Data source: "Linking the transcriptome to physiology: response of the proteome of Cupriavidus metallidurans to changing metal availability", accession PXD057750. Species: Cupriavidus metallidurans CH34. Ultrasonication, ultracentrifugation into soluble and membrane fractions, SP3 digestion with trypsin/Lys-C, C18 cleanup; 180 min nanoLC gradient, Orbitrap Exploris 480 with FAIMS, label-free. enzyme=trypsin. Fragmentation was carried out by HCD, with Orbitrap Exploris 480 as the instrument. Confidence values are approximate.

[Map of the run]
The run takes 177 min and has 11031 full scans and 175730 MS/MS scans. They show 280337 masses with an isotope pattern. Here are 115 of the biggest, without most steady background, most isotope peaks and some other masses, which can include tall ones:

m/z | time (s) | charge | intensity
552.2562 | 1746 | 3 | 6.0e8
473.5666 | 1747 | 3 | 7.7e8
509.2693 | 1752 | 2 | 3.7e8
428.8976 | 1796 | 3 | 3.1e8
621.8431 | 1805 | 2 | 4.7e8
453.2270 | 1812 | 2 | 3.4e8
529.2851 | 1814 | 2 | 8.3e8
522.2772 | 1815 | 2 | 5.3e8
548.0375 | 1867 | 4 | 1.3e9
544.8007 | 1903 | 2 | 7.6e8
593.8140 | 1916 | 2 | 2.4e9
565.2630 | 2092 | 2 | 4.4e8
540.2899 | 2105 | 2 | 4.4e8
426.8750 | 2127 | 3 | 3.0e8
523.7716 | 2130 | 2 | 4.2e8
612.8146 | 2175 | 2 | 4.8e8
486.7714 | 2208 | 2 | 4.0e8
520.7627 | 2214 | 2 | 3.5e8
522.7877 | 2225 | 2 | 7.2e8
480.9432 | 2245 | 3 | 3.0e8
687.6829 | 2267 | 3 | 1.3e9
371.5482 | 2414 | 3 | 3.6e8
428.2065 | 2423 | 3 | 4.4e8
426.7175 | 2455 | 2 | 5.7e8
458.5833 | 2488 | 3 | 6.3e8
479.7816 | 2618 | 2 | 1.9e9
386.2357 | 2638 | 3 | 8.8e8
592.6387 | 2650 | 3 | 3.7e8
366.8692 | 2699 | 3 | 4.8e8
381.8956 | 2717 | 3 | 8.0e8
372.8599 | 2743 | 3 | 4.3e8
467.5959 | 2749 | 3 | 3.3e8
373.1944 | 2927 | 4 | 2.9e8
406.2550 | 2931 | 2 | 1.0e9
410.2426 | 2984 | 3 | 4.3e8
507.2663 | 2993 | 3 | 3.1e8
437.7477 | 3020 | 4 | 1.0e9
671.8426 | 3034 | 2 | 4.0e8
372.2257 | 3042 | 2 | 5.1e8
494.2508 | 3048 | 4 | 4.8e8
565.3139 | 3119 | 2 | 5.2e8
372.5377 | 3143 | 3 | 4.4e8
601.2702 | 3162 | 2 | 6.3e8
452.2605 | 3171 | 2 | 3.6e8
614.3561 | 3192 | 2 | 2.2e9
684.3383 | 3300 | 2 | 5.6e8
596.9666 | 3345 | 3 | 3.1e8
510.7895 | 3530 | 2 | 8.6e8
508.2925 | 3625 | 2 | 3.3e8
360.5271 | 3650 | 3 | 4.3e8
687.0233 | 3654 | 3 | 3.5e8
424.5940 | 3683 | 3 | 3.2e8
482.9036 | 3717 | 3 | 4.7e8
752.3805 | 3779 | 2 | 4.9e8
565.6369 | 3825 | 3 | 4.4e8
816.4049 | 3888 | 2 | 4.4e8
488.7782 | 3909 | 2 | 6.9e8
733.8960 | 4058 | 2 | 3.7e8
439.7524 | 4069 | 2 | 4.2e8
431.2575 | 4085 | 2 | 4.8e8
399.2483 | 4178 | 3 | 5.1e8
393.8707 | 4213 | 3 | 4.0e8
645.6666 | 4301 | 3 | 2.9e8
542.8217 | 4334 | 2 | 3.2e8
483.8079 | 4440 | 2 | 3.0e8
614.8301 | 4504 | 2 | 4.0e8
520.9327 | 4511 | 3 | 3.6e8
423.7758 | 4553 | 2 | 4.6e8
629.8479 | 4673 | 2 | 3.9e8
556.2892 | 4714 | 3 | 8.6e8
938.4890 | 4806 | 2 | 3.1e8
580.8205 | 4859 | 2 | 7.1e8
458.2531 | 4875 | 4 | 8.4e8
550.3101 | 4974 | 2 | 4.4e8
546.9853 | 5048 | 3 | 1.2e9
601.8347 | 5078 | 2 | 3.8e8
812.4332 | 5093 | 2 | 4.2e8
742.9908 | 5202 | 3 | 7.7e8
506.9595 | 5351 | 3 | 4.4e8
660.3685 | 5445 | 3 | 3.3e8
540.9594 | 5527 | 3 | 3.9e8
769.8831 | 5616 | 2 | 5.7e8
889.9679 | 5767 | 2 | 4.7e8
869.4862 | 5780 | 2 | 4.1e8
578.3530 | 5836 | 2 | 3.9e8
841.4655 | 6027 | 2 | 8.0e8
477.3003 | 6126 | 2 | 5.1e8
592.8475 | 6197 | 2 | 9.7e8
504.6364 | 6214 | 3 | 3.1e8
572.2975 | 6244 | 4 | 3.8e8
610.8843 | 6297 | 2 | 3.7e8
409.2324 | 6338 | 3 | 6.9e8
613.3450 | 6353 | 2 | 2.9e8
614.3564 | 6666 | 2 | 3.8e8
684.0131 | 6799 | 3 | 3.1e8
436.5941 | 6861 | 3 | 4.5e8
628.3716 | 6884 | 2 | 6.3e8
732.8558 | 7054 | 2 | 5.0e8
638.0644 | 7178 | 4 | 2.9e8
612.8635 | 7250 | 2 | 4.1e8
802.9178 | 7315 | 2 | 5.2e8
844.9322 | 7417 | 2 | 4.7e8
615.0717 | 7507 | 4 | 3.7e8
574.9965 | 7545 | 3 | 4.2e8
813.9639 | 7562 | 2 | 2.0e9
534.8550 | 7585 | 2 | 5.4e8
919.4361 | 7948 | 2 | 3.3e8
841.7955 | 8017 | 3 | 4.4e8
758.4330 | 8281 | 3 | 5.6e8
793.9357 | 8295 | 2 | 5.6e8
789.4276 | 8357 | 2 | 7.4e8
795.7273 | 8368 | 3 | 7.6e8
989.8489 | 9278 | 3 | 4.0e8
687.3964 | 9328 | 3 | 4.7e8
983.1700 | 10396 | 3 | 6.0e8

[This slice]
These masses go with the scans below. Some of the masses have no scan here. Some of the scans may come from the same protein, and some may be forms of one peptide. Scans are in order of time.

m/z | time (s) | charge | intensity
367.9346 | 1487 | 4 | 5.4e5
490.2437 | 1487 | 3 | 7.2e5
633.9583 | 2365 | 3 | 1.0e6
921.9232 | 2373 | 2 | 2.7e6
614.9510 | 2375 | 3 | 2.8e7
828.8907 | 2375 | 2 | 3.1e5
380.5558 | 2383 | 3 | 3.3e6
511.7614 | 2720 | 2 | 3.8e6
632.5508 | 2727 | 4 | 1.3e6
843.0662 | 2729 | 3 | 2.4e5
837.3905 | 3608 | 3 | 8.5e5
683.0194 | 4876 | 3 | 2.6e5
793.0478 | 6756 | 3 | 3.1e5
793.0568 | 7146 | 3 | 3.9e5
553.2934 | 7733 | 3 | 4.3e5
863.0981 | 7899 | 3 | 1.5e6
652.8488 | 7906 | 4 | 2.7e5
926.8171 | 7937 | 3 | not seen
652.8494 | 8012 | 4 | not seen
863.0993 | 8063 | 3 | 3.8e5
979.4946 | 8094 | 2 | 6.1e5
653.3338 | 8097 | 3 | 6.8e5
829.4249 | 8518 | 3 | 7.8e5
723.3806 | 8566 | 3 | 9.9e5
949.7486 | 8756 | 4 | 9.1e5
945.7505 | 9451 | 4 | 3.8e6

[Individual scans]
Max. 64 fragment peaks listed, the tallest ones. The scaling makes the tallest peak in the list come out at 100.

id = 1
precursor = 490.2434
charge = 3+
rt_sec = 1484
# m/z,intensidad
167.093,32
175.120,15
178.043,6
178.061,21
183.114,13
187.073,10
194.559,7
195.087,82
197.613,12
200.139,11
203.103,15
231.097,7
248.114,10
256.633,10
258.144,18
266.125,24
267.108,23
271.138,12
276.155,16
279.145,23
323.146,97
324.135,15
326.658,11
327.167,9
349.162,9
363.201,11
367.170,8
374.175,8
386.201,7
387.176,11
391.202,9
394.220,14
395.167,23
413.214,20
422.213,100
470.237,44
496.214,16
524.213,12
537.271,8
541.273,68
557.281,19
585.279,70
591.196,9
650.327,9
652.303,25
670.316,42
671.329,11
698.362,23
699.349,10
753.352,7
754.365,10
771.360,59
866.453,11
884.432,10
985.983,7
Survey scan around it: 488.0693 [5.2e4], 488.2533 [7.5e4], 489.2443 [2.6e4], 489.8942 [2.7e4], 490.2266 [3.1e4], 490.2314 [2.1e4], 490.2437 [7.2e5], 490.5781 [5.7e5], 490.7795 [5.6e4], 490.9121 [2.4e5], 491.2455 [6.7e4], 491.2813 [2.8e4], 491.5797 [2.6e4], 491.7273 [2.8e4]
Top hit: GHQVYLTEAGHEK
Confidence in the match: confident
Source protein: Protein translocase subunit SecA (secA, Q1LIN6)
Peak identities:
m/z 167.093: a2
m/z 195.087: b2
m/z 203.103: internal TE-CO
m/z 231.097: internal TE
m/z 258.144: y2-H2O
m/z 266.125: internal HQ
m/z 267.108: internal HE
m/z 271.138: y5(2+)
m/z 276.155: y2
m/z 323.146: b3
m/z 326.658: y6-H2O(2+)
m/z 391.202: b7-H2O(2+)
m/z 394.220: a4
m/z 395.167: internal EAGH
m/z 413.214: y3
m/z 422.213: b4
m/z 470.237: y4
m/z 541.273: y5
m/z 557.281: a5
m/z 585.279: b5
m/z 652.303: y6-H2O
m/z 670.316: y6
m/z 698.362: b6
m/z 753.352: y7-H2O
m/z 771.360: y7
m/z 884.432: y8

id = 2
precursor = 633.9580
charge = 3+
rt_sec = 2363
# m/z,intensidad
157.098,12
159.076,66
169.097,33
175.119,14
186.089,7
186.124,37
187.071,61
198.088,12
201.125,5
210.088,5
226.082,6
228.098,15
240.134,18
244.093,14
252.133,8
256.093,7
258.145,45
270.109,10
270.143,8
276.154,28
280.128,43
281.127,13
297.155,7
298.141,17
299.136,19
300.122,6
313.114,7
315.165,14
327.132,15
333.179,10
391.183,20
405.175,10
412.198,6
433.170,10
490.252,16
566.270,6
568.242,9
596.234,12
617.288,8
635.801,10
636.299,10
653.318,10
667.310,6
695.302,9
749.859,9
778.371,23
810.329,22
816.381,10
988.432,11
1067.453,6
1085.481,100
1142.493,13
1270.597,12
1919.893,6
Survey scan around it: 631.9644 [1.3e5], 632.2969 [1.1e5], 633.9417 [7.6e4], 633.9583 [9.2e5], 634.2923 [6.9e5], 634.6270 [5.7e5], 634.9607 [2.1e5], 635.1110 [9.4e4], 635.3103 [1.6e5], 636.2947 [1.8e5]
Top hit: ADGTGVEK(+57.02)PGDYYVDEK
Confidence in the match: likely
Source protein: Protein translocase subunit SecA (secA, Q1LIN6), if the peptide is right
Peak identities:
m/z 157.098: internal GV
m/z 159.076: a2
m/z 187.071: b2
m/z 226.082: b3-H2O
m/z 244.093: b3
m/z 258.145: y2-H2O
m/z 270.109: internal PGD
m/z 276.154: y2
m/z 297.155: internal EK(+57.02)-H2O
m/z 315.165: internal EK(+57.02)
m/z 327.132: b4-H2O
m/z 391.183: y3
m/z 433.170: internal PGDY
m/z 490.252: y4
m/z 596.234: internal PGDYY
m/z 635.801: y10(2+)
m/z 636.299: y10(2+) M+1
m/z 653.318: y5
m/z 695.302: internal PGDYYV
m/z 749.859: y12(2+)
m/z 778.371: y13(2+)
m/z 816.381: y6
m/z 988.432: y8
m/z 1085.481: y9
m/z 1270.597: y10

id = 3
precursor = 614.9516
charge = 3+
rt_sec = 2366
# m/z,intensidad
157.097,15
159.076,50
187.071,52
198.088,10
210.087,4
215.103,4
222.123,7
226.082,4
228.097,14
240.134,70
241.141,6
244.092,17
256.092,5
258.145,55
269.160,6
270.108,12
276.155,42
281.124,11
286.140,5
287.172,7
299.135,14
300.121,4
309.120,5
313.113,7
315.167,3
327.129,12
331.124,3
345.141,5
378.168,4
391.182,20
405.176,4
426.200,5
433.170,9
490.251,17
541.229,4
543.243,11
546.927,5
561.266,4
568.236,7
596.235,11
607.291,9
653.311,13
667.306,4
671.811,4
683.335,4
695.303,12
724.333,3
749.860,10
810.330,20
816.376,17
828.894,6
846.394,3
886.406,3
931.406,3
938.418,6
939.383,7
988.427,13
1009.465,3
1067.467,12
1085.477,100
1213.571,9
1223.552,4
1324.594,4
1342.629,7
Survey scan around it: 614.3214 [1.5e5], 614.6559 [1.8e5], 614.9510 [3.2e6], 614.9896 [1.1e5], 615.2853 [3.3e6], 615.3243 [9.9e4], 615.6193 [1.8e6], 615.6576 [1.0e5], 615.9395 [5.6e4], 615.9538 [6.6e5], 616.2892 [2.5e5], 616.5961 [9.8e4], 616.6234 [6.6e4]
Top hit: ADGTGVEKPGDYYVDEK
Confidence in the match: confident
Source protein: Protein translocase subunit SecA (secA, Q1LIN6)
Peak identities:
m/z 157.097: internal GV
m/z 159.076: a2
m/z 187.071: b2
m/z 215.103: internal VD
m/z 226.082: b3-H2O
m/z 244.092: b3
m/z 258.145: y2-H2O
m/z 270.108: internal PGD
m/z 276.155: y2
m/z 286.140: internal GVE
m/z 315.167: internal GTGV
m/z 327.129: b4-H2O
m/z 331.124: internal DGTG
m/z 345.141: b4
m/z 378.168: internal YVD
m/z 391.182: y3
m/z 426.200: internal YYV
m/z 433.170: internal PGDY
m/z 490.251: y4
m/z 541.229: internal DYYV
m/z 543.243: y9(2+)
m/z 596.235: internal PGDYY
m/z 607.291: y10(2+)
m/z 653.311: y5
m/z 671.811: y11(2+)
m/z 695.303: internal PGDYYV
m/z 749.860: y13(2+)
m/z 816.376: y6
m/z 828.894: y15(2+)
m/z 886.406: y16(2+)
m/z 931.406: y7
m/z 988.427: y8
m/z 1009.465: b11-H2O
m/z 1067.467: y9-H2O
m/z 1085.477: y9
m/z 1213.571: y10
m/z 1324.594: y11-H2O

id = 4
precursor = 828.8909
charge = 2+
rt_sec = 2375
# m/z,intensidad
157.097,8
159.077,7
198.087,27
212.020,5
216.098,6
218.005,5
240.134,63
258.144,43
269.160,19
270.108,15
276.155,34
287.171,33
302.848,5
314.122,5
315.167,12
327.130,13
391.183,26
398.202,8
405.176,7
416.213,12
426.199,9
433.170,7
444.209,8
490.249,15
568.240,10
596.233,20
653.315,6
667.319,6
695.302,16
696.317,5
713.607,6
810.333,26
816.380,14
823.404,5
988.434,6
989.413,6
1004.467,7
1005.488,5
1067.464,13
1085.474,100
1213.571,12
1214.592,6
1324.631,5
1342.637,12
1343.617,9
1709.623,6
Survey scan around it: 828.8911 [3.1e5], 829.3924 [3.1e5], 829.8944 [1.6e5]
Against scan 3, the neutral mass is about 186.07 Da lighter. The two peak together, so the shorter may have broken off the longer in the ion source. Recurring here: scan 3's y2, y3, y4, y5, y6, y8, y9 and y10. Shifted by that mass: scan 3's b4 to 159.077 (b2 here).
Top hit: GTGVEKPGDYYVDEK
Confidence in the match: confident
Source protein: Protein translocase subunit SecA (secA, Q1LIN6)
Peak identities:
m/z 157.097: internal GV
m/z 159.077: b2
m/z 198.087: b3-H2O
m/z 216.098: b3
m/z 258.144: y2-H2O
m/z 270.108: internal PGD
m/z 276.155: y2
m/z 287.171: a4
m/z 315.167: b4
m/z 391.183: y3
m/z 398.202: internal KPGD
m/z 416.213: a5
m/z 426.199: b5-H2O
m/z 433.170: internal PGDY
m/z 444.209: b5
m/z 490.249: y4
m/z 596.233: internal PGDYY
m/z 653.315: y5
m/z 695.302: internal PGDYYV
m/z 816.380: y6
m/z 823.404: b9-H2O
m/z 988.434: y8
m/z 1004.467: b10
m/z 1067.464: y9-H2O
m/z 1085.474: y9
m/z 1213.571: y10

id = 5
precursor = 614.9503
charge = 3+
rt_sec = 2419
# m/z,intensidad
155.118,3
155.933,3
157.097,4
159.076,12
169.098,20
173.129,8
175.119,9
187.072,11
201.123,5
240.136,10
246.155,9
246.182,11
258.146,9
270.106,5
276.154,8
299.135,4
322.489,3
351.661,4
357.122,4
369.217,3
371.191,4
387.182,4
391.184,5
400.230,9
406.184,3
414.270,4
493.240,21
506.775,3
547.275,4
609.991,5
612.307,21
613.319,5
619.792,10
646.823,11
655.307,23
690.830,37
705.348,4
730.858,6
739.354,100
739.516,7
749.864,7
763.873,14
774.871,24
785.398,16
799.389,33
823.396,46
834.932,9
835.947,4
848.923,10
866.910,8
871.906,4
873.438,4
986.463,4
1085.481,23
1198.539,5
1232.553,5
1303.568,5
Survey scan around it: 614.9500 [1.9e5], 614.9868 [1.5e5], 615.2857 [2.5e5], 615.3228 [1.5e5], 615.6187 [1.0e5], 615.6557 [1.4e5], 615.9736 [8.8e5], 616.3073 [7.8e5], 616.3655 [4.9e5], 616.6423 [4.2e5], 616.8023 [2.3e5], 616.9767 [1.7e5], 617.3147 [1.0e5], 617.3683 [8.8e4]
The same precursor as scan 3. The peaks in common include that scan's b2, y2, y3, y9 and y13(2+).
Top hit: ADGTGVEKPGDYYVDEK
Confidence in the match: probable
Source protein: Protein translocase subunit SecA (secA, Q1LIN6)
Peak identities:
m/z 159.076: a2
m/z 187.072: b2
m/z 258.146: y2-H2O
m/z 276.154: y2
m/z 391.184: y3
m/z 749.864: y13(2+)
m/z 1085.481: y9

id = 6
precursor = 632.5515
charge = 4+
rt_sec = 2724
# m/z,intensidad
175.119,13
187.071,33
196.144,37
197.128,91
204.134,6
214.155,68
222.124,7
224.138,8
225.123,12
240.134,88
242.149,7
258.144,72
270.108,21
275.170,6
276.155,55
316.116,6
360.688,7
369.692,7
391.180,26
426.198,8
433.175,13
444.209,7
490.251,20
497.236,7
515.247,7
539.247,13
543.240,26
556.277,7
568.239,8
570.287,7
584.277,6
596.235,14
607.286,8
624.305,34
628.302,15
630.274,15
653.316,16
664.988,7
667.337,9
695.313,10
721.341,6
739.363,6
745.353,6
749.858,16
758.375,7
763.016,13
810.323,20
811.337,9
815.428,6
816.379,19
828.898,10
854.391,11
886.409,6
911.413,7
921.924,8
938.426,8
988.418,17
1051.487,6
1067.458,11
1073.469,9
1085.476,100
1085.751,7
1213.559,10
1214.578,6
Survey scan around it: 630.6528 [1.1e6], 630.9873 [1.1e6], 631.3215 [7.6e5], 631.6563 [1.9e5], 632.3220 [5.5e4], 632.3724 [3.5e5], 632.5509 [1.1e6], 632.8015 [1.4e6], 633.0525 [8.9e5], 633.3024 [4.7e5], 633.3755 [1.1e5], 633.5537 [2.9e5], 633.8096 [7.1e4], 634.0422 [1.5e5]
Relative to scan 3, this peptide measures about 684.34 Da heavier. Shared peaks include that scan's y8, y9, y9(2+), y10, y10(2+), y13(2+), y15(2+) and y16(2+).
Top hit: QIGEEKADGTGVEKPGDYYVDEK
Confidence in the match: confident
Source protein: Protein translocase subunit SecA (secA, Q1LIN6)
Peak identities:
m/z 187.071: internal GE
m/z 214.155: a2
m/z 224.138: b2-H2O
m/z 225.123: b2-NH3
m/z 242.149: b2
m/z 258.144: y2-H2O
m/z 270.108: internal PGD
m/z 276.155: y2
m/z 316.116: internal GEE
m/z 369.692: b7-H2O(2+)
m/z 391.180: y3
m/z 444.209: internal GEEK
m/z 490.251: y4
m/z 515.247: b10(2+)
m/z 539.247: b5-H2O
m/z 543.240: y9(2+)
m/z 584.277: b12-H2O(2+)
m/z 596.235: internal PGDYY
m/z 607.286: y10(2+)
m/z 628.302: precursor-NH3(4+)
m/z 653.316: y5
m/z 667.337: b6-H2O
m/z 721.341: y12(2+)
m/z 739.363: b7-NH3
m/z 749.858: y13(2+)
m/z 816.379: y6
m/z 828.898: y15(2+)
m/z 854.391: b8-NH3
m/z 886.409: y16(2+)
m/z 911.413: b9-NH3
m/z 921.924: y17(2+)
m/z 988.418: y8
m/z 1067.458: y9-H2O
m/z 1085.476: y9
m/z 1213.559: y10

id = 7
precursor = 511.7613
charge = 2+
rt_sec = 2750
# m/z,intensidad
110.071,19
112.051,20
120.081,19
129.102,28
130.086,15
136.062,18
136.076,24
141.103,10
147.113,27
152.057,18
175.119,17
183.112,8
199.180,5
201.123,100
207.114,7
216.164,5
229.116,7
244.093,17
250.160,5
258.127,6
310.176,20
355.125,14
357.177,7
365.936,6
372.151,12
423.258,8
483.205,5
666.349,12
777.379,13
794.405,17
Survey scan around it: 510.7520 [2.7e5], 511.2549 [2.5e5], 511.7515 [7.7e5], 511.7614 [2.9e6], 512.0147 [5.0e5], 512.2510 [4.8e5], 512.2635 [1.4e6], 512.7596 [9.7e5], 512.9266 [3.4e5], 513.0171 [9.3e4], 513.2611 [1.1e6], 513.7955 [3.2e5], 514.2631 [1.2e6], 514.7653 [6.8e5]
Top hit: DLQDQIYK
Confidence in the match: confident
Source protein: Protein translocase subunit SecA (secA, Q1LIN6)
Peak identities:
m/z 129.102: y1-H2O
m/z 130.086: y1-NH3
m/z 136.076: immonium Y
m/z 147.113: y1
m/z 201.123: a2
m/z 229.116: b2
m/z 244.093: internal QD
m/z 310.176: y2
m/z 357.177: b3
m/z 372.151: internal QDQ
m/z 423.258: y3
m/z 666.349: y5
m/z 777.379: y6-NH3
m/z 794.405: y6

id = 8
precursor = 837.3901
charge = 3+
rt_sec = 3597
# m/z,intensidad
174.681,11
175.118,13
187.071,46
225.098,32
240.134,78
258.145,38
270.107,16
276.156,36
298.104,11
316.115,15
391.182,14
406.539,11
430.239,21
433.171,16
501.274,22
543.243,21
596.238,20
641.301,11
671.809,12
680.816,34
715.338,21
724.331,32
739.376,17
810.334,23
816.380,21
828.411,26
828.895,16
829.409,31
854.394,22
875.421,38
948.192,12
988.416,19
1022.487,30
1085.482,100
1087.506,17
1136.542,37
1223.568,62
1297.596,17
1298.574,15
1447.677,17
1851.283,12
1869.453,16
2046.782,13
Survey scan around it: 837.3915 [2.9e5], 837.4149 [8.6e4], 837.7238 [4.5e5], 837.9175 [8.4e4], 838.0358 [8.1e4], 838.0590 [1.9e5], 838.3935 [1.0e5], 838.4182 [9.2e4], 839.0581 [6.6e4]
Compared with scan 6, the neutral mass is about 17.03 Da lighter. The peaks in common include scan 6's y2, y3, y6, y8, y9, y9(2+) and y15(2+).
Top hit: (-17.03)-QIGEEKADGTGVEKPGDYYVDEK
Confidence in the match: probable
Source protein: Protein translocase subunit SecA (secA, Q1LIN6)
Peak identities:
m/z 258.145: y2-H2O
m/z 270.107: internal PGD
m/z 276.156: y2
m/z 298.104: internal GEE-H2O
m/z 316.115: internal GEE
m/z 391.182: y3
m/z 433.171: internal PGDY
m/z 543.243: y9(2+)
m/z 596.238: internal PGDYY
m/z 671.809: y11(2+)
m/z 739.376: b7
m/z 816.380: y6
m/z 828.895: y15(2+)
m/z 854.394: b8
m/z 988.416: y8
m/z 1085.482: y9
m/z 1297.596: b13

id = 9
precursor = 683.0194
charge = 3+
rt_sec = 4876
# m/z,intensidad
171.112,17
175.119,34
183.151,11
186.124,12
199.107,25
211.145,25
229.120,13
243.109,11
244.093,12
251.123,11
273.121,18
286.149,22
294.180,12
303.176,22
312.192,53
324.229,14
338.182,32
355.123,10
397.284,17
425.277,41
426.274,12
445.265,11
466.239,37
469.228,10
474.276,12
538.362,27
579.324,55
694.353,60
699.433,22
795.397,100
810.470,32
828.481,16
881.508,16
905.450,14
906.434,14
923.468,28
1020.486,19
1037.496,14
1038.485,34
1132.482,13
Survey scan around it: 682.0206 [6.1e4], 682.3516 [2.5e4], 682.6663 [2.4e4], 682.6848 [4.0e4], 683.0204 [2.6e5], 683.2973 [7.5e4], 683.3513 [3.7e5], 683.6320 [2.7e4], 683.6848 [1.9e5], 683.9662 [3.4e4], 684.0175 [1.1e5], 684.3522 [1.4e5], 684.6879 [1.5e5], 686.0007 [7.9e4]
Top hit: TPLIISGQAENQTDLYQR
Confidence in the match: confident
Source protein: Protein translocase subunit SecA (secA, Q1LIN6)
Peak identities:
m/z 171.112: a2
m/z 175.119: y1
m/z 199.107: b2
m/z 211.145: internal PL
m/z 229.120: internal DL
m/z 243.109: internal NQ
m/z 244.093: internal EN
m/z 273.121: internal SGQ
m/z 286.149: y2-NH3
m/z 294.180: b3-H2O
m/z 303.176: y2
m/z 312.192: b3
m/z 324.229: internal PLI
m/z 425.277: b4
m/z 466.239: y3
m/z 538.362: b5
m/z 579.324: y4
m/z 694.353: y5
m/z 795.397: y6
m/z 810.470: b8
m/z 881.508: b9
m/z 905.450: y7-H2O
m/z 906.434: y7-NH3
m/z 923.468: y7
m/z 1020.486: y8-NH3
m/z 1037.496: y8

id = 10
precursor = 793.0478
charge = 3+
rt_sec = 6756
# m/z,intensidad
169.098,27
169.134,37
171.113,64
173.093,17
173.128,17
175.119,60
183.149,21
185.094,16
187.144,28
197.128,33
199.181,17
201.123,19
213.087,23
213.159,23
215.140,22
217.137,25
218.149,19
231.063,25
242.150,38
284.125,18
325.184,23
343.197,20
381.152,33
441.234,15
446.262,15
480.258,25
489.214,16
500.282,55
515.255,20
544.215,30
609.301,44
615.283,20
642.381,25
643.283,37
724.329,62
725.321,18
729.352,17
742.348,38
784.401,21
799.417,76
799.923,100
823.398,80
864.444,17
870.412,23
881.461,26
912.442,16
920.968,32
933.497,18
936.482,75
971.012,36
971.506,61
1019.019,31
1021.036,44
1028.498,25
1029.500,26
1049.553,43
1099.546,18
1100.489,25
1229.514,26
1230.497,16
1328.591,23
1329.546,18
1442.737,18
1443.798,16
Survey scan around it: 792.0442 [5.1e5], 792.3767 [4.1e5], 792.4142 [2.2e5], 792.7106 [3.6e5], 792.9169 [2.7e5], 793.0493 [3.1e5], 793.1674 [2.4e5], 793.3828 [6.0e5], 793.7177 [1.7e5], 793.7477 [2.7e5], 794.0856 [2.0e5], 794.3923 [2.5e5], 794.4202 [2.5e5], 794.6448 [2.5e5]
Top hit: DQHYVVQN(+0.98)DEVIIVDEFTGR
Confidence in the match: probable
Source protein: Protein translocase subunit SecA (secA, Q1LIN6)
Peak identities:
m/z 175.119: y1
m/z 381.152: b3
m/z 480.258: y4
m/z 544.215: b4
m/z 609.301: y5
m/z 643.283: b5
m/z 724.329: y6
m/z 725.321: b6-NH3
m/z 742.348: b6
m/z 823.398: y7
m/z 870.412: b7
m/z 936.482: y8
m/z 1049.553: y9
m/z 1229.514: b10
m/z 1328.591: b11

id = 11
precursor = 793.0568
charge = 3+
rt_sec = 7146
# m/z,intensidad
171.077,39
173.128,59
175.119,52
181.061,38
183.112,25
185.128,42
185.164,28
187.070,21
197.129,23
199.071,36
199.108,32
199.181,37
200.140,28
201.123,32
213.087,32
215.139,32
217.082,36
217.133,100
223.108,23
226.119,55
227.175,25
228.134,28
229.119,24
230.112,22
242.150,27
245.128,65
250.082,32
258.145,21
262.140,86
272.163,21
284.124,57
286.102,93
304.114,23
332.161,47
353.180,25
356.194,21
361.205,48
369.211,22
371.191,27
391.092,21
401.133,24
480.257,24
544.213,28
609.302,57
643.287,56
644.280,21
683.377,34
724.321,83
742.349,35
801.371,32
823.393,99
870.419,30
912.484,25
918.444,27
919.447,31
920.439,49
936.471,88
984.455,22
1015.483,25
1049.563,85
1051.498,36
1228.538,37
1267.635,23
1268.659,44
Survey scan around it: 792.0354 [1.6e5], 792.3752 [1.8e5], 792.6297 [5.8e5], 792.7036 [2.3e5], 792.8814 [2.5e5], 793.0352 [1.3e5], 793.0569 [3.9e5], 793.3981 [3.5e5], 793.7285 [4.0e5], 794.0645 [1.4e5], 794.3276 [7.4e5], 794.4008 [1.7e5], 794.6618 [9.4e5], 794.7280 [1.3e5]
Top hit: DQHYVVQNDEVIIVDEFTGR selected as M+1
Confidence in the match: confident
Source protein: Protein translocase subunit SecA (secA, Q1LIN6)
Peak identities:
m/z 175.119: y1
m/z 480.257: y4
m/z 544.213: b4
m/z 609.302: y5
m/z 643.287: b5
m/z 724.321: y6
m/z 742.349: b6
m/z 823.393: y7
m/z 870.419: b7
m/z 919.447: y8-NH3
m/z 936.471: y8
m/z 984.455: b8
m/z 1049.563: y9
m/z 1228.538: b10

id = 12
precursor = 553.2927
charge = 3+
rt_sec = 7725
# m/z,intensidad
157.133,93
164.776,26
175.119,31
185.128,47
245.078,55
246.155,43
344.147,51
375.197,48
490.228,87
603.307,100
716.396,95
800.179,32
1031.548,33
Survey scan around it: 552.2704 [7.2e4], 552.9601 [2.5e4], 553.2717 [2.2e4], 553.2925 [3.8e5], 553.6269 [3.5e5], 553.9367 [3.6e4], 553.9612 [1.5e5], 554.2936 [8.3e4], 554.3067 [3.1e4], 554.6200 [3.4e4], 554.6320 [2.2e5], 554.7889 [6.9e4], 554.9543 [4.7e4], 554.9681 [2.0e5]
Top hit: AIVDEVDSILIDEAR
Confidence in the match: confident
Source protein: Protein translocase subunit SecA (secA, Q1LIN6)
Peak identities:
m/z 157.133: a2
m/z 175.119: y1
m/z 185.128: b2
m/z 245.078: internal DE
m/z 246.155: y2
m/z 344.147: internal VDE
m/z 375.197: y3
m/z 490.228: y4
m/z 603.307: y5
m/z 716.396: y6
m/z 1031.548: y9

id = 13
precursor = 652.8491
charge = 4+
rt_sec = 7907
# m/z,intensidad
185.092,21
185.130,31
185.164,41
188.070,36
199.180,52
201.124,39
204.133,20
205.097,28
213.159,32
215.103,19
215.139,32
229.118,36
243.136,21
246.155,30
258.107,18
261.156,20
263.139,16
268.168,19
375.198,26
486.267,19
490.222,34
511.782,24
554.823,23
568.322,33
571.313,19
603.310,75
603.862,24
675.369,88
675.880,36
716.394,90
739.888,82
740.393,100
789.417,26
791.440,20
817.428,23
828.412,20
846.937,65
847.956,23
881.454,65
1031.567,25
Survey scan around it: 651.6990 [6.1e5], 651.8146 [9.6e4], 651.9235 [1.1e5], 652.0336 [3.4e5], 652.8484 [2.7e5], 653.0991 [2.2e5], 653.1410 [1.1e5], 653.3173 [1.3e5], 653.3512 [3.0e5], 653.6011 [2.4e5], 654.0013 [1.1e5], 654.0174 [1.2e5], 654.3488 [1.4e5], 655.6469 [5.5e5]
Against scan 12, this peptide measures about 950.51 Da heavier. Recurring here: that scan's y2, y3, y4, y5 and y6.
Top hit: VQRPLH(+57.02)YAIVDEVDSILIDEAR
Confidence in the match: possible
Competing matches: (+57.02)-VQRPLHYAIVDEVDSILIDEAR (unlikely)
Too few site-determining ions to place the modification firmly.
Source protein: Protein translocase subunit SecA (secA, Q1LIN6), if the peptide is right
Peak identities, taking the likeliest candidate:
m/z 185.130: internal AI
m/z 185.164: internal IV-CO
m/z 201.124: internal SI
m/z 213.159: internal IV
m/z 215.103: internal VD
m/z 229.118: internal EV
m/z 246.155: y2
m/z 375.198: y3
m/z 490.222: y4
m/z 511.782: b8(2+)
m/z 568.322: b9(2+)
m/z 603.310: y5
m/z 675.369: b11(2+)
m/z 716.394: y6
m/z 739.888: b12(2+)
m/z 740.393: b12(2+) M+1
m/z 789.417: b13(2+)
m/z 846.937: b14(2+)
m/z 881.454: b15-H2O(2+)

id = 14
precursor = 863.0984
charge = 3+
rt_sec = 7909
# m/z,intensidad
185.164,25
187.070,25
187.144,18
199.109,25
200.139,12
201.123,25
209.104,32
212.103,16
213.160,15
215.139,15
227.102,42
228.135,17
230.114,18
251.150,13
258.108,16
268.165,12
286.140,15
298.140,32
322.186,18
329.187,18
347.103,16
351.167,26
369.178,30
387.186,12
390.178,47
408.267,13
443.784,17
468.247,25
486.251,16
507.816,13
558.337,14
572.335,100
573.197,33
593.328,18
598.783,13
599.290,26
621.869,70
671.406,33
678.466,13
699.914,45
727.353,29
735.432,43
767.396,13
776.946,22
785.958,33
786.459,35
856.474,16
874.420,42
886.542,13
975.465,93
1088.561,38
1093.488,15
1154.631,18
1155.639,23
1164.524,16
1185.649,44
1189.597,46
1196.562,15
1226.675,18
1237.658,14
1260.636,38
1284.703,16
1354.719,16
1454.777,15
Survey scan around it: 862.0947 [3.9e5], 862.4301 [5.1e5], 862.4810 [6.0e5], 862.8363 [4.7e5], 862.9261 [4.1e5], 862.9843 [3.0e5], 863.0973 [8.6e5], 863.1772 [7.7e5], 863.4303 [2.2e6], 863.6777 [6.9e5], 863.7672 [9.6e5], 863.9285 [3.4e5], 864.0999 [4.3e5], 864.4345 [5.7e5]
Top hit: EGVTVQQENQTLATITFQNYFR
Confidence in the match: confident
Source protein: Protein translocase subunit SecA (secA, Q1LIN6)
Peak identities:
m/z 187.070: b2
m/z 286.140: b3
m/z 322.186: y2
m/z 369.178: b4-H2O
m/z 387.186: b4
m/z 390.178: internal FQN
m/z 468.247: b5-H2O
m/z 486.251: b5
m/z 599.290: y4
m/z 727.353: y5
m/z 874.420: y6
m/z 975.465: y7
m/z 1088.561: y8
m/z 1189.597: y9
m/z 1196.562: b11-H2O
m/z 1260.636: y10

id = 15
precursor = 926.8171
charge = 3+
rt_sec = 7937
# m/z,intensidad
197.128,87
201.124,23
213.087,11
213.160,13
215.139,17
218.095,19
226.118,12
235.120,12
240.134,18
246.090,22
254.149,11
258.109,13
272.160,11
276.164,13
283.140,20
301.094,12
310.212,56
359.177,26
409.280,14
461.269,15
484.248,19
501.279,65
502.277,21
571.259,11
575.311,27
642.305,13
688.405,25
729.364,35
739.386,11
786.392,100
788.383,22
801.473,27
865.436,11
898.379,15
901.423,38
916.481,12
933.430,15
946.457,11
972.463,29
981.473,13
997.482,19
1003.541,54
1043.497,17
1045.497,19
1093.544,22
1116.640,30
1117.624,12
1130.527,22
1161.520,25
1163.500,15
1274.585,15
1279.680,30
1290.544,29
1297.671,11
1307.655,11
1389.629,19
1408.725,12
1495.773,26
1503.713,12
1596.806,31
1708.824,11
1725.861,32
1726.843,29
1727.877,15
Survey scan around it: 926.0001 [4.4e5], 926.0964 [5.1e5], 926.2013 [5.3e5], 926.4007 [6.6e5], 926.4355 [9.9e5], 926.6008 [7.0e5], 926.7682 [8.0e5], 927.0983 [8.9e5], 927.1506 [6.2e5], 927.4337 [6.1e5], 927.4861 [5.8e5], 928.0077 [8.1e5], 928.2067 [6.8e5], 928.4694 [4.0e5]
Top hit: GQPVLVGTTSIETSEYLSDLLNK(+57.02)EK
Confidence in the match: likely
Competing matches: GQPVLVGTTSIETSEYLSDLLNKEK(+57.02) (unlikely)
Too few site-determining ions to place the modification firmly.
Source protein: Protein translocase subunit SecA (secA, Q1LIN6), if the peptide is right
Peak identities, taking the likeliest candidate:
m/z 283.140: b3
m/z 310.212: internal PVL
m/z 409.280: internal PVLV
m/z 461.269: y3
m/z 502.277: y8(2+)
m/z 575.311: y4
m/z 688.405: y5
m/z 739.386: y12-H2O(2+)
m/z 801.473: y6
m/z 1003.541: y8
m/z 1116.640: y9
m/z 1279.680: y10
m/z 1307.655: b24-H2O(2+)
m/z 1408.725: y11
m/z 1495.773: y12
m/z 1596.806: y13
m/z 1708.824: y14-NH3
m/z 1725.861: y14

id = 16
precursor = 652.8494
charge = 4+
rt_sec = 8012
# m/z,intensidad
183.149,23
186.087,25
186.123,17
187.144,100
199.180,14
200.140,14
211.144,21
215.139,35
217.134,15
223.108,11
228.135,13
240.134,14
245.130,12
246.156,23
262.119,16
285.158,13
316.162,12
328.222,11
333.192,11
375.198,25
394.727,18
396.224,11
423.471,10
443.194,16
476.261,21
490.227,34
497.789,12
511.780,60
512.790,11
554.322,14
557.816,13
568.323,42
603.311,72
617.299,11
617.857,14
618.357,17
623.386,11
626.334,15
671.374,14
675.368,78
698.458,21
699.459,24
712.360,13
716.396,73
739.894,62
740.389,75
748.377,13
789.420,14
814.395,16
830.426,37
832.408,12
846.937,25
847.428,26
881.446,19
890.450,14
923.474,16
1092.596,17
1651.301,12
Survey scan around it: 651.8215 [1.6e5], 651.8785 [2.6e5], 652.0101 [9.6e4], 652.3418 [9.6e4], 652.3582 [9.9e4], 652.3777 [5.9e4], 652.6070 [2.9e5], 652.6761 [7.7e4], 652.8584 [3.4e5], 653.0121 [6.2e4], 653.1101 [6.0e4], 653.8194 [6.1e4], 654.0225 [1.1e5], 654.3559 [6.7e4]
Compared with scan 12, the neutral mass is about 950.51 Da heavier. Shared peaks include scan 12's y2, y3, y4, y5 and y6.
Top hit: VQRPLH(+57.02)YAIVDEVDSILIDEAR
Confidence in the match: possible
Competing matches: (+57.02)-VQRPLHYAIVDEVDSILIDEAR (unlikely)
Too few site-determining ions to place the modification firmly.
Source protein: Protein translocase subunit SecA (secA, Q1LIN6), if the peptide is right
Peak identities, taking the likeliest candidate:
m/z 183.149: internal PL-CO
m/z 200.140: a2
m/z 211.144: internal PL
m/z 228.135: b2
m/z 246.156: y2
m/z 375.198: y3
m/z 394.727: b6(2+)
m/z 476.261: b7(2+)
m/z 490.227: y4
m/z 511.780: b8(2+)
m/z 568.323: b9(2+)
m/z 603.311: y5
m/z 617.857: b10(2+)
m/z 618.357: b10(2+) M+1
m/z 675.368: b11(2+)
m/z 716.396: y6
m/z 739.894: b12(2+)
m/z 740.389: b12(2+) M+1
m/z 789.420: b13(2+)
m/z 846.937: b14(2+)
m/z 881.446: b15-H2O(2+)
m/z 890.450: b15(2+)

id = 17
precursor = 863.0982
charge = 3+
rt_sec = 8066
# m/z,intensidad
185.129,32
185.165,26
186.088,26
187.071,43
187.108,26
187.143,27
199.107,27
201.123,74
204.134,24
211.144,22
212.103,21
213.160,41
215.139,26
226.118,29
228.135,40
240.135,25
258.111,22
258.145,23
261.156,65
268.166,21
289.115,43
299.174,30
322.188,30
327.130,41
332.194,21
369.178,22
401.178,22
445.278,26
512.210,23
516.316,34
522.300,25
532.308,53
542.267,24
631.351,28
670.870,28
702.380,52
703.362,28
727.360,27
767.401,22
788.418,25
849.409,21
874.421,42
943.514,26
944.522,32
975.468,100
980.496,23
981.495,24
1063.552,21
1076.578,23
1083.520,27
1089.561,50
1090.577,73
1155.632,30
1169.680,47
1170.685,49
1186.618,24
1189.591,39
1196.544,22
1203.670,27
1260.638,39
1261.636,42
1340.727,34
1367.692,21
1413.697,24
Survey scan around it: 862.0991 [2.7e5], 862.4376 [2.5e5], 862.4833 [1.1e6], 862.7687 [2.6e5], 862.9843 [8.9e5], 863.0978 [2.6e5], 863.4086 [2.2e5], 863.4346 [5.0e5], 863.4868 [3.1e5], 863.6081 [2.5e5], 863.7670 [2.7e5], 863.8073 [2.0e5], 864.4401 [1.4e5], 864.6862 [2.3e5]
The same precursor as scan 14, but 3 min later. Recurring here: scan 14's b2, y2, y5, y6, y7, y9 and y10.
Top hit: EGVTVQQENQTLATITFQNYFR
Confidence in the match: probable
Source protein: Protein translocase subunit SecA (secA, Q1LIN6)
Peak identities:
m/z 187.071: b2
m/z 258.145: a3
m/z 322.188: y2
m/z 369.178: b4-H2O
m/z 727.360: y5
m/z 874.421: y6
m/z 975.468: y7
m/z 1189.591: y9
m/z 1260.638: y10
m/z 1261.636: y10 M+1

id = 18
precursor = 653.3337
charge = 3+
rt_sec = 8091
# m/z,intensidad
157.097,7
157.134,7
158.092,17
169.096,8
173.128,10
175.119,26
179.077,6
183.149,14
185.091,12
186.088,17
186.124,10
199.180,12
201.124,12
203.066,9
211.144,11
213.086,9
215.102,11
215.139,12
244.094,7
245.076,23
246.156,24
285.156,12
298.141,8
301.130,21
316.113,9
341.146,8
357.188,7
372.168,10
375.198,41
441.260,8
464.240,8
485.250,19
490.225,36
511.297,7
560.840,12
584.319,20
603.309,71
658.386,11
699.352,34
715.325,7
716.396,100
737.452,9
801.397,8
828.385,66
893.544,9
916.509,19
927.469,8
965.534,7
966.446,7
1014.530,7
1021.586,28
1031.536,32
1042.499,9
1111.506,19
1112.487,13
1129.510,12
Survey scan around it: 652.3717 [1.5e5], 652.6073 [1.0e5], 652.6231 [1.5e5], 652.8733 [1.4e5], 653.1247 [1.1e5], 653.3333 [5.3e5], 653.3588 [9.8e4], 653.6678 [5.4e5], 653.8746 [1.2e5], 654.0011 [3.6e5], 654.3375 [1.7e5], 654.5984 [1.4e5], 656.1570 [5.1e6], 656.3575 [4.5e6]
Compared with scan 12, this peptide measures about 300.12 Da heavier. Recurring here: that scan's y1, y2, y3, y4, y5, y6 and y9. Moved by the same mass: that scan's b2 to 485.250 (b4 here).
Top hit: HYAIVDEVDSILIDEAR
Confidence in the match: confident
Source protein: Protein translocase subunit SecA (secA, Q1LIN6)
Peak identities:
m/z 158.092: y1-NH3
m/z 173.128: internal SI-CO
m/z 175.119: y1
m/z 201.124: internal SI
m/z 203.066: internal DS
m/z 215.102: internal VD
m/z 245.076: internal DE
m/z 246.156: y2
m/z 301.130: b2
m/z 316.113: internal DEA
m/z 357.188: y3-H2O
m/z 372.168: b3
m/z 375.198: y3
m/z 485.250: b4
m/z 490.225: y4
m/z 584.319: b5
m/z 603.309: y5
m/z 699.352: b6
m/z 716.396: y6
m/z 828.385: b7
m/z 916.509: y8
m/z 927.469: b8
m/z 1031.536: y9
m/z 1111.506: b10-H2O
m/z 1129.510: b10

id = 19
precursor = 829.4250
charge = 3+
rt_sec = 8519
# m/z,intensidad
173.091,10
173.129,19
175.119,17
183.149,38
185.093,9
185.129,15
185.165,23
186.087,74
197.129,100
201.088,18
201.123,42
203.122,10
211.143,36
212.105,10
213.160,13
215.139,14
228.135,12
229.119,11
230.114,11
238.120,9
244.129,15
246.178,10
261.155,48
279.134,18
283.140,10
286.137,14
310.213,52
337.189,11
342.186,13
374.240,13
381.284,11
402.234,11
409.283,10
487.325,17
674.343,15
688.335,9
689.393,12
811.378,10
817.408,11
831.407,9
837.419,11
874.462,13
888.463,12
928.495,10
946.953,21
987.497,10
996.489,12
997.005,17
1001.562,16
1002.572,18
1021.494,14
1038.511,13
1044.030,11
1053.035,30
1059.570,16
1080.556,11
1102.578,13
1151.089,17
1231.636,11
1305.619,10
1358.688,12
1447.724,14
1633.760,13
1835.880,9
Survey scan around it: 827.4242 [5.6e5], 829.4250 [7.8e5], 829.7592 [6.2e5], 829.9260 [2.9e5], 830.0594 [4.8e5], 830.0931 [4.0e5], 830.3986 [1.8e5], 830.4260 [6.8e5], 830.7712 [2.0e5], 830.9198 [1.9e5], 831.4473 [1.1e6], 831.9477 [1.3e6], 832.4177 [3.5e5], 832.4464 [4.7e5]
Top hit: GQPVLVGTTSIETSEYLSDLLNK with a sodium ion in place of a proton (+21.982 Da) (unlocalised)
Confidence in the match: probable
Source protein: Protein translocase subunit SecA (secA, Q1LIN6)
Peak identities:
m/z 186.087: b2
m/z 244.129: y2-NH3
m/z 261.155: y2
m/z 283.140: b3
m/z 310.213: internal PVL
m/z 374.240: y3
m/z 409.283: internal PVLV
m/z 487.325: y4
m/z 817.408: y14(2+)
m/z 946.953: y17(2+)
m/z 987.497: y8
m/z 996.489: y18(2+)
m/z 1044.030: y19-H2O(2+)
m/z 1053.035: y19(2+)
m/z 1102.578: y20(2+)
m/z 1151.089: y21(2+)
m/z 1835.880: y16

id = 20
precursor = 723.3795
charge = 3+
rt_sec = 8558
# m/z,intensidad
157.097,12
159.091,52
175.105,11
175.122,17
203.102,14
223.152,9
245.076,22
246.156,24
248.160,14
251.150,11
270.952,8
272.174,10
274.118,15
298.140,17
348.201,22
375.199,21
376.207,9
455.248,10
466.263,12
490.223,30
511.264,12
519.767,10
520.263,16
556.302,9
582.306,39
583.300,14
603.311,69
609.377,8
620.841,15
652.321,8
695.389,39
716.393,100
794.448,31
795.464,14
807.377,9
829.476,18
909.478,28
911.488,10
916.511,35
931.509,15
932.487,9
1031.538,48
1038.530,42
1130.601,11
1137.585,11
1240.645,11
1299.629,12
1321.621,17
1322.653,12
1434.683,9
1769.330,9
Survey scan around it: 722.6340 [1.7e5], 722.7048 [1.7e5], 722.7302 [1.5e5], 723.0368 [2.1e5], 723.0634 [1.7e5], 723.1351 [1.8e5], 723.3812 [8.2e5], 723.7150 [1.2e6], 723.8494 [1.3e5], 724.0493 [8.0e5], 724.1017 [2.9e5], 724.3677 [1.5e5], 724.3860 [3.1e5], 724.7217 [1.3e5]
Compared with scan 18, this peptide measures about 210.14 Da heavier. The peaks in common include that scan's y1, y2, y3, y4, y5, y6, y8 and y9. Moved by the same mass: scan 18's b2 to 511.264 (b4 here), b3 to 582.306 (b5 here), b4 to 695.389 (b6 here), b5 to 794.448 (b7 here), b6 to 909.478 (b8 here).
Top hit: PLHYAIVDEVDSILIDEAR
Confidence in the match: confident
Source protein: Protein translocase subunit SecA (secA, Q1LIN6)
Peak identities:
m/z 175.122: y1
m/z 245.076: internal DE
m/z 246.156: y2
m/z 251.150: internal LH
m/z 348.201: b3
m/z 375.199: y3
m/z 455.248: b8(2+)
m/z 490.223: y4
m/z 511.264: b4
m/z 519.767: b9(2+)
m/z 582.306: b5
m/z 603.311: y5
m/z 695.389: b6
m/z 716.393: y6
m/z 794.448: b7
m/z 829.476: y7
m/z 909.478: b8
m/z 916.511: y8
m/z 1031.538: y9
m/z 1038.530: b9
m/z 1130.601: y10
m/z 1137.585: b10
m/z 1321.621: b12-H2O

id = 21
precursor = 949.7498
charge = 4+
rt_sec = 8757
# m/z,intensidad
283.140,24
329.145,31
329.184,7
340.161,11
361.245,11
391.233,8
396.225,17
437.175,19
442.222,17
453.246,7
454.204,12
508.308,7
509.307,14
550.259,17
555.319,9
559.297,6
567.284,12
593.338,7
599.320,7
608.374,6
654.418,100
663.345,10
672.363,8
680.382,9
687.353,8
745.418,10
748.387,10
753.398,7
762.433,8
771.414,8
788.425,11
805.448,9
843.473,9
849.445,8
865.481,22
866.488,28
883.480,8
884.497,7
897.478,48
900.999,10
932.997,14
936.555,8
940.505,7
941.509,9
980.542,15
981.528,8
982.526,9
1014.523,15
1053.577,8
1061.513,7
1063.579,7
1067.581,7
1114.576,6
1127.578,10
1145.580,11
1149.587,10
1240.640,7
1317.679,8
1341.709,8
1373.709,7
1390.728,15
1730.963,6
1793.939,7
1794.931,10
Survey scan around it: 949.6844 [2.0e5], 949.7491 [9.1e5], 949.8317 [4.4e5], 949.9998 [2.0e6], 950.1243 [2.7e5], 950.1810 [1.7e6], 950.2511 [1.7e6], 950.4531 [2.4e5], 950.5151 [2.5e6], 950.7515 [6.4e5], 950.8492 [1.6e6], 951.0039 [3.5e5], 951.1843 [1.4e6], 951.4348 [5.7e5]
Top hit: AEQILSQLGLISEGESLYAPQNITLM(+15.99)HHLYAALR
Confidence in the match: probable
Source protein: Protein translocase subunit SecA (secA, Q1LIN6)
Peak identities:
m/z 329.145: b3
m/z 340.161: internal PQN
m/z 442.222: b4
m/z 453.246: internal PQNI
m/z 555.319: b5
m/z 593.338: y5
m/z 843.473: y7
m/z 865.481: b8-H2O
m/z 883.480: b8
m/z 897.478: y15(2+)
m/z 900.999: y16-CH4SO(2+)
m/z 932.997: y16(2+)
m/z 940.505: b9
m/z 980.542: y8
m/z 982.526: y17-CH4SO(2+)
m/z 1014.523: y17(2+)
m/z 1053.577: b10
m/z 1063.579: y9-CH4SO
m/z 1114.576: y19(2+)
m/z 1127.578: y9
m/z 1240.640: y10
m/z 1341.709: y11
m/z 1793.939: y15
m/z 1794.931: y15 M+1

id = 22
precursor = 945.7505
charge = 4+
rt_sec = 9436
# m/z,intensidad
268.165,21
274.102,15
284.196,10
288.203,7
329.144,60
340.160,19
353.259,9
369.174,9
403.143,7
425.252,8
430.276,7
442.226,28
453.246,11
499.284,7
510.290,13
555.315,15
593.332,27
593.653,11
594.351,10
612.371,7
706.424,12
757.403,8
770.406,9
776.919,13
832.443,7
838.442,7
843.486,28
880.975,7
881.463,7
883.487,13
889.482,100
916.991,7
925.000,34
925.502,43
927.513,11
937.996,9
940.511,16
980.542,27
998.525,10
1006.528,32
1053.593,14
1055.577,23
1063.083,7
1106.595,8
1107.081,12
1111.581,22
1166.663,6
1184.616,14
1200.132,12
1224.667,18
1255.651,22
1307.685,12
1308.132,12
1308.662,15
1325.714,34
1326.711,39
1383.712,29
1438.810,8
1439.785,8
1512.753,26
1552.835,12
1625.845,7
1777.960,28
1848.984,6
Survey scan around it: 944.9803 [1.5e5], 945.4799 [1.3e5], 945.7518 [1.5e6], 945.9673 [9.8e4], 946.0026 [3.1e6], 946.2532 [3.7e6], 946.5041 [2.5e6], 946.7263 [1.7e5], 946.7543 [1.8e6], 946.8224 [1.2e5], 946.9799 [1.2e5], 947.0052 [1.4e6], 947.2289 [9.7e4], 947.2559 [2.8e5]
Relative to scan 21, this peptide measures about 16.00 Da lighter. Shared peaks include that scan's b4, b5, b8, b9, b10, y5, y7 and y8. Shifted by that mass, divided by the ion's charge: that scan's y9 to 1111.581, y10 to 1224.667, y11 to 1325.714, y15 to 1777.960, y15(2+) to 889.482.
Top hit: AEQILSQLGLISEGESLYAPQNITLMHHLYAALR
Confidence in the match: confident
Source protein: Protein translocase subunit SecA (secA, Q1LIN6)
Peak identities:
m/z 274.102: internal SEG
m/z 284.196: internal LGL
m/z 288.203: y2
m/z 329.144: b3
m/z 340.160: internal PQN
m/z 403.143: internal SEGE
m/z 430.276: y4
m/z 442.226: b4
m/z 453.246: internal PQNI
m/z 555.315: b5
m/z 593.332: y5
m/z 706.424: y6
m/z 770.406: b7
m/z 776.919: y13(2+)
m/z 832.443: y14-NH3(2+)
m/z 843.486: y7
m/z 880.975: y15-NH3(2+)
m/z 883.487: b8
m/z 889.482: y15(2+)
m/z 925.000: y16(2+)
m/z 925.502: y16(2+) M+1
m/z 940.511: b9
m/z 980.542: y8
m/z 1006.528: y17(2+)
m/z 1053.593: b10
m/z 1063.083: y18(2+)
m/z 1106.595: y19(2+)
m/z 1111.581: y9
m/z 1166.663: b11
m/z 1224.667: y10
m/z 1307.685: y11-H2O
m/z 1325.714: y11
m/z 1326.711: y11 M+1
m/z 1438.810: y12
m/z 1439.785: b14
m/z 1552.835: y13
m/z 1777.960: y15
m/z 1848.984: y16

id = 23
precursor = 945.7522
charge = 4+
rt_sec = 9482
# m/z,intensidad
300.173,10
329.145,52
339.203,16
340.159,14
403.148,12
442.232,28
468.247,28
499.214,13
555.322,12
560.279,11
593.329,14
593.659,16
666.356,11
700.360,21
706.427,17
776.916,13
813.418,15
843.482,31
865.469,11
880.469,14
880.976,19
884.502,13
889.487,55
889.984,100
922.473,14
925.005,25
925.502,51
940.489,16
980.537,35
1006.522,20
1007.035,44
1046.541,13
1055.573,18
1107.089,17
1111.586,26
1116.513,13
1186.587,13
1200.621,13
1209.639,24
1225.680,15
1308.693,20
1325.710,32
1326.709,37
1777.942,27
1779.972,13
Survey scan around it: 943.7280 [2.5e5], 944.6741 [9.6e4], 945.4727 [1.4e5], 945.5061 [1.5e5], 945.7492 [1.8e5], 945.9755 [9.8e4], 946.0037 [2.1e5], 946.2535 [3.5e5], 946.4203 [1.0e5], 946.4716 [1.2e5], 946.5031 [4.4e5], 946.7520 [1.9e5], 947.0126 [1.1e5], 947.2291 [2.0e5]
Same precursor as scan 22. The peaks in common include that scan's y8, y9, y11, y13(2+), y15, y15(2+), y16(2+) and y17(2+).
Top hit: AEQILSQLGLISEGESLYAPQNITLMHHLYAALR
Confidence in the match: probable
Source protein: Protein translocase subunit SecA (secA, Q1LIN6)
Peak identities:
m/z 329.145: b3
m/z 340.159: internal PQN
m/z 403.148: internal SEGE
m/z 442.232: b4
m/z 555.322: b5
m/z 593.329: y15(3+)
m/z 593.659: y15(3+) M+1
m/z 706.427: y6
m/z 776.916: y13(2+)
m/z 843.482: y7
m/z 865.469: b8-H2O
m/z 880.469: y15-H2O(2+)
m/z 880.976: y15-NH3(2+)
m/z 889.487: y15(2+)
m/z 889.984: y15(2+) M+1
m/z 925.005: y16(2+)
m/z 925.502: y16(2+) M+1
m/z 980.537: y8
m/z 1006.522: y17(2+)
m/z 1111.586: y9
m/z 1308.693: y11-NH3
m/z 1325.710: y11
m/z 1326.709: y11 M+1
m/z 1777.942: y15

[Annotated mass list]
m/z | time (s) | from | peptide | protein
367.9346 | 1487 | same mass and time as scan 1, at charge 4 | GHQVYLTEAGHEK | secA
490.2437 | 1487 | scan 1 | GHQVYLTEAGHEK | secA
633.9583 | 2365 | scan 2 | ADGTGVEK(+57.02)PGDYYVDEK (uncertain) | secA, if the peptide is right
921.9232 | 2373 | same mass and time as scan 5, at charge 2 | ADGTGVEKPGDYYVDEK | secA
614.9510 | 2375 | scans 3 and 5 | ADGTGVEKPGDYYVDEK | secA
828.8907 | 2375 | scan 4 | GTGVEKPGDYYVDEK | secA
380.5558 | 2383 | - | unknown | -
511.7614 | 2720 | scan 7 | DLQDQIYK | secA
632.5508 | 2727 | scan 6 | QIGEEKADGTGVEKPGDYYVDEK | secA
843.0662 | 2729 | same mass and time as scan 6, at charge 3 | QIGEEKADGTGVEKPGDYYVDEK | secA
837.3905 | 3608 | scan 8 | (-17.03)-QIGEEKADGTGVEKPGDYYVDEK | secA
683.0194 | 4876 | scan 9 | TPLIISGQAENQTDLYQR | secA
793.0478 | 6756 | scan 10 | DQHYVVQN(+0.98)DEVIIVDEFTGR | secA
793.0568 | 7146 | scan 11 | DQHYVVQNDEVIIVDEFTGR selected as M+1 | secA
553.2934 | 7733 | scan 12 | AIVDEVDSILIDEAR | secA
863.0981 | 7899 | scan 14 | EGVTVQQENQTLATITFQNYFR | secA
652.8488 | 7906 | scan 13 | VQRPLH(+57.02)YAIVDEVDSILIDEAR (uncertain) | secA, if the peptide is right
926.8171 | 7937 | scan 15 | GQPVLVGTTSIETSEYLSDLLNK(+57.02)EK (uncertain) | secA, if the peptide is right
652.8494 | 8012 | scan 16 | VQRPLH(+57.02)YAIVDEVDSILIDEAR (uncertain) | secA, if the peptide is right
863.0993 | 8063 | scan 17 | EGVTVQQENQTLATITFQNYFR | secA
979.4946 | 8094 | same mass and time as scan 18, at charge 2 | HYAIVDEVDSILIDEAR | secA
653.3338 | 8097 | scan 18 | HYAIVDEVDSILIDEAR | secA
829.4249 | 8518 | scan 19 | GQPVLVGTTSIETSEYLSDLLNK, carrying a sodium ion in place of a proton (+21.982 Da) at an undetermined site | secA
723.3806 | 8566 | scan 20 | PLHYAIVDEVDSILIDEAR | secA
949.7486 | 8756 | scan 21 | AEQILSQLGLISEGESLYAPQNITLM(+15.99)HHLYAALR | secA
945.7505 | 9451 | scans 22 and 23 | AEQILSQLGLISEGESLYAPQNITLMHHLYAALR | secA

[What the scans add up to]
- Scans 1, 3, 4, 5, 6, 7, 8, 9, 10, 11, 12, 14, 17, 18, 19, 20, 21, 22 and 23: 13 peptides of Protein translocase subunit SecA (secA, Q1LIN6). These scans cover residues 202-238, 249-318, 326-345, 364-385, 425-432 and 452-474 of its 930 residues. Scans 2, 13, 15 and 16 may belong here too.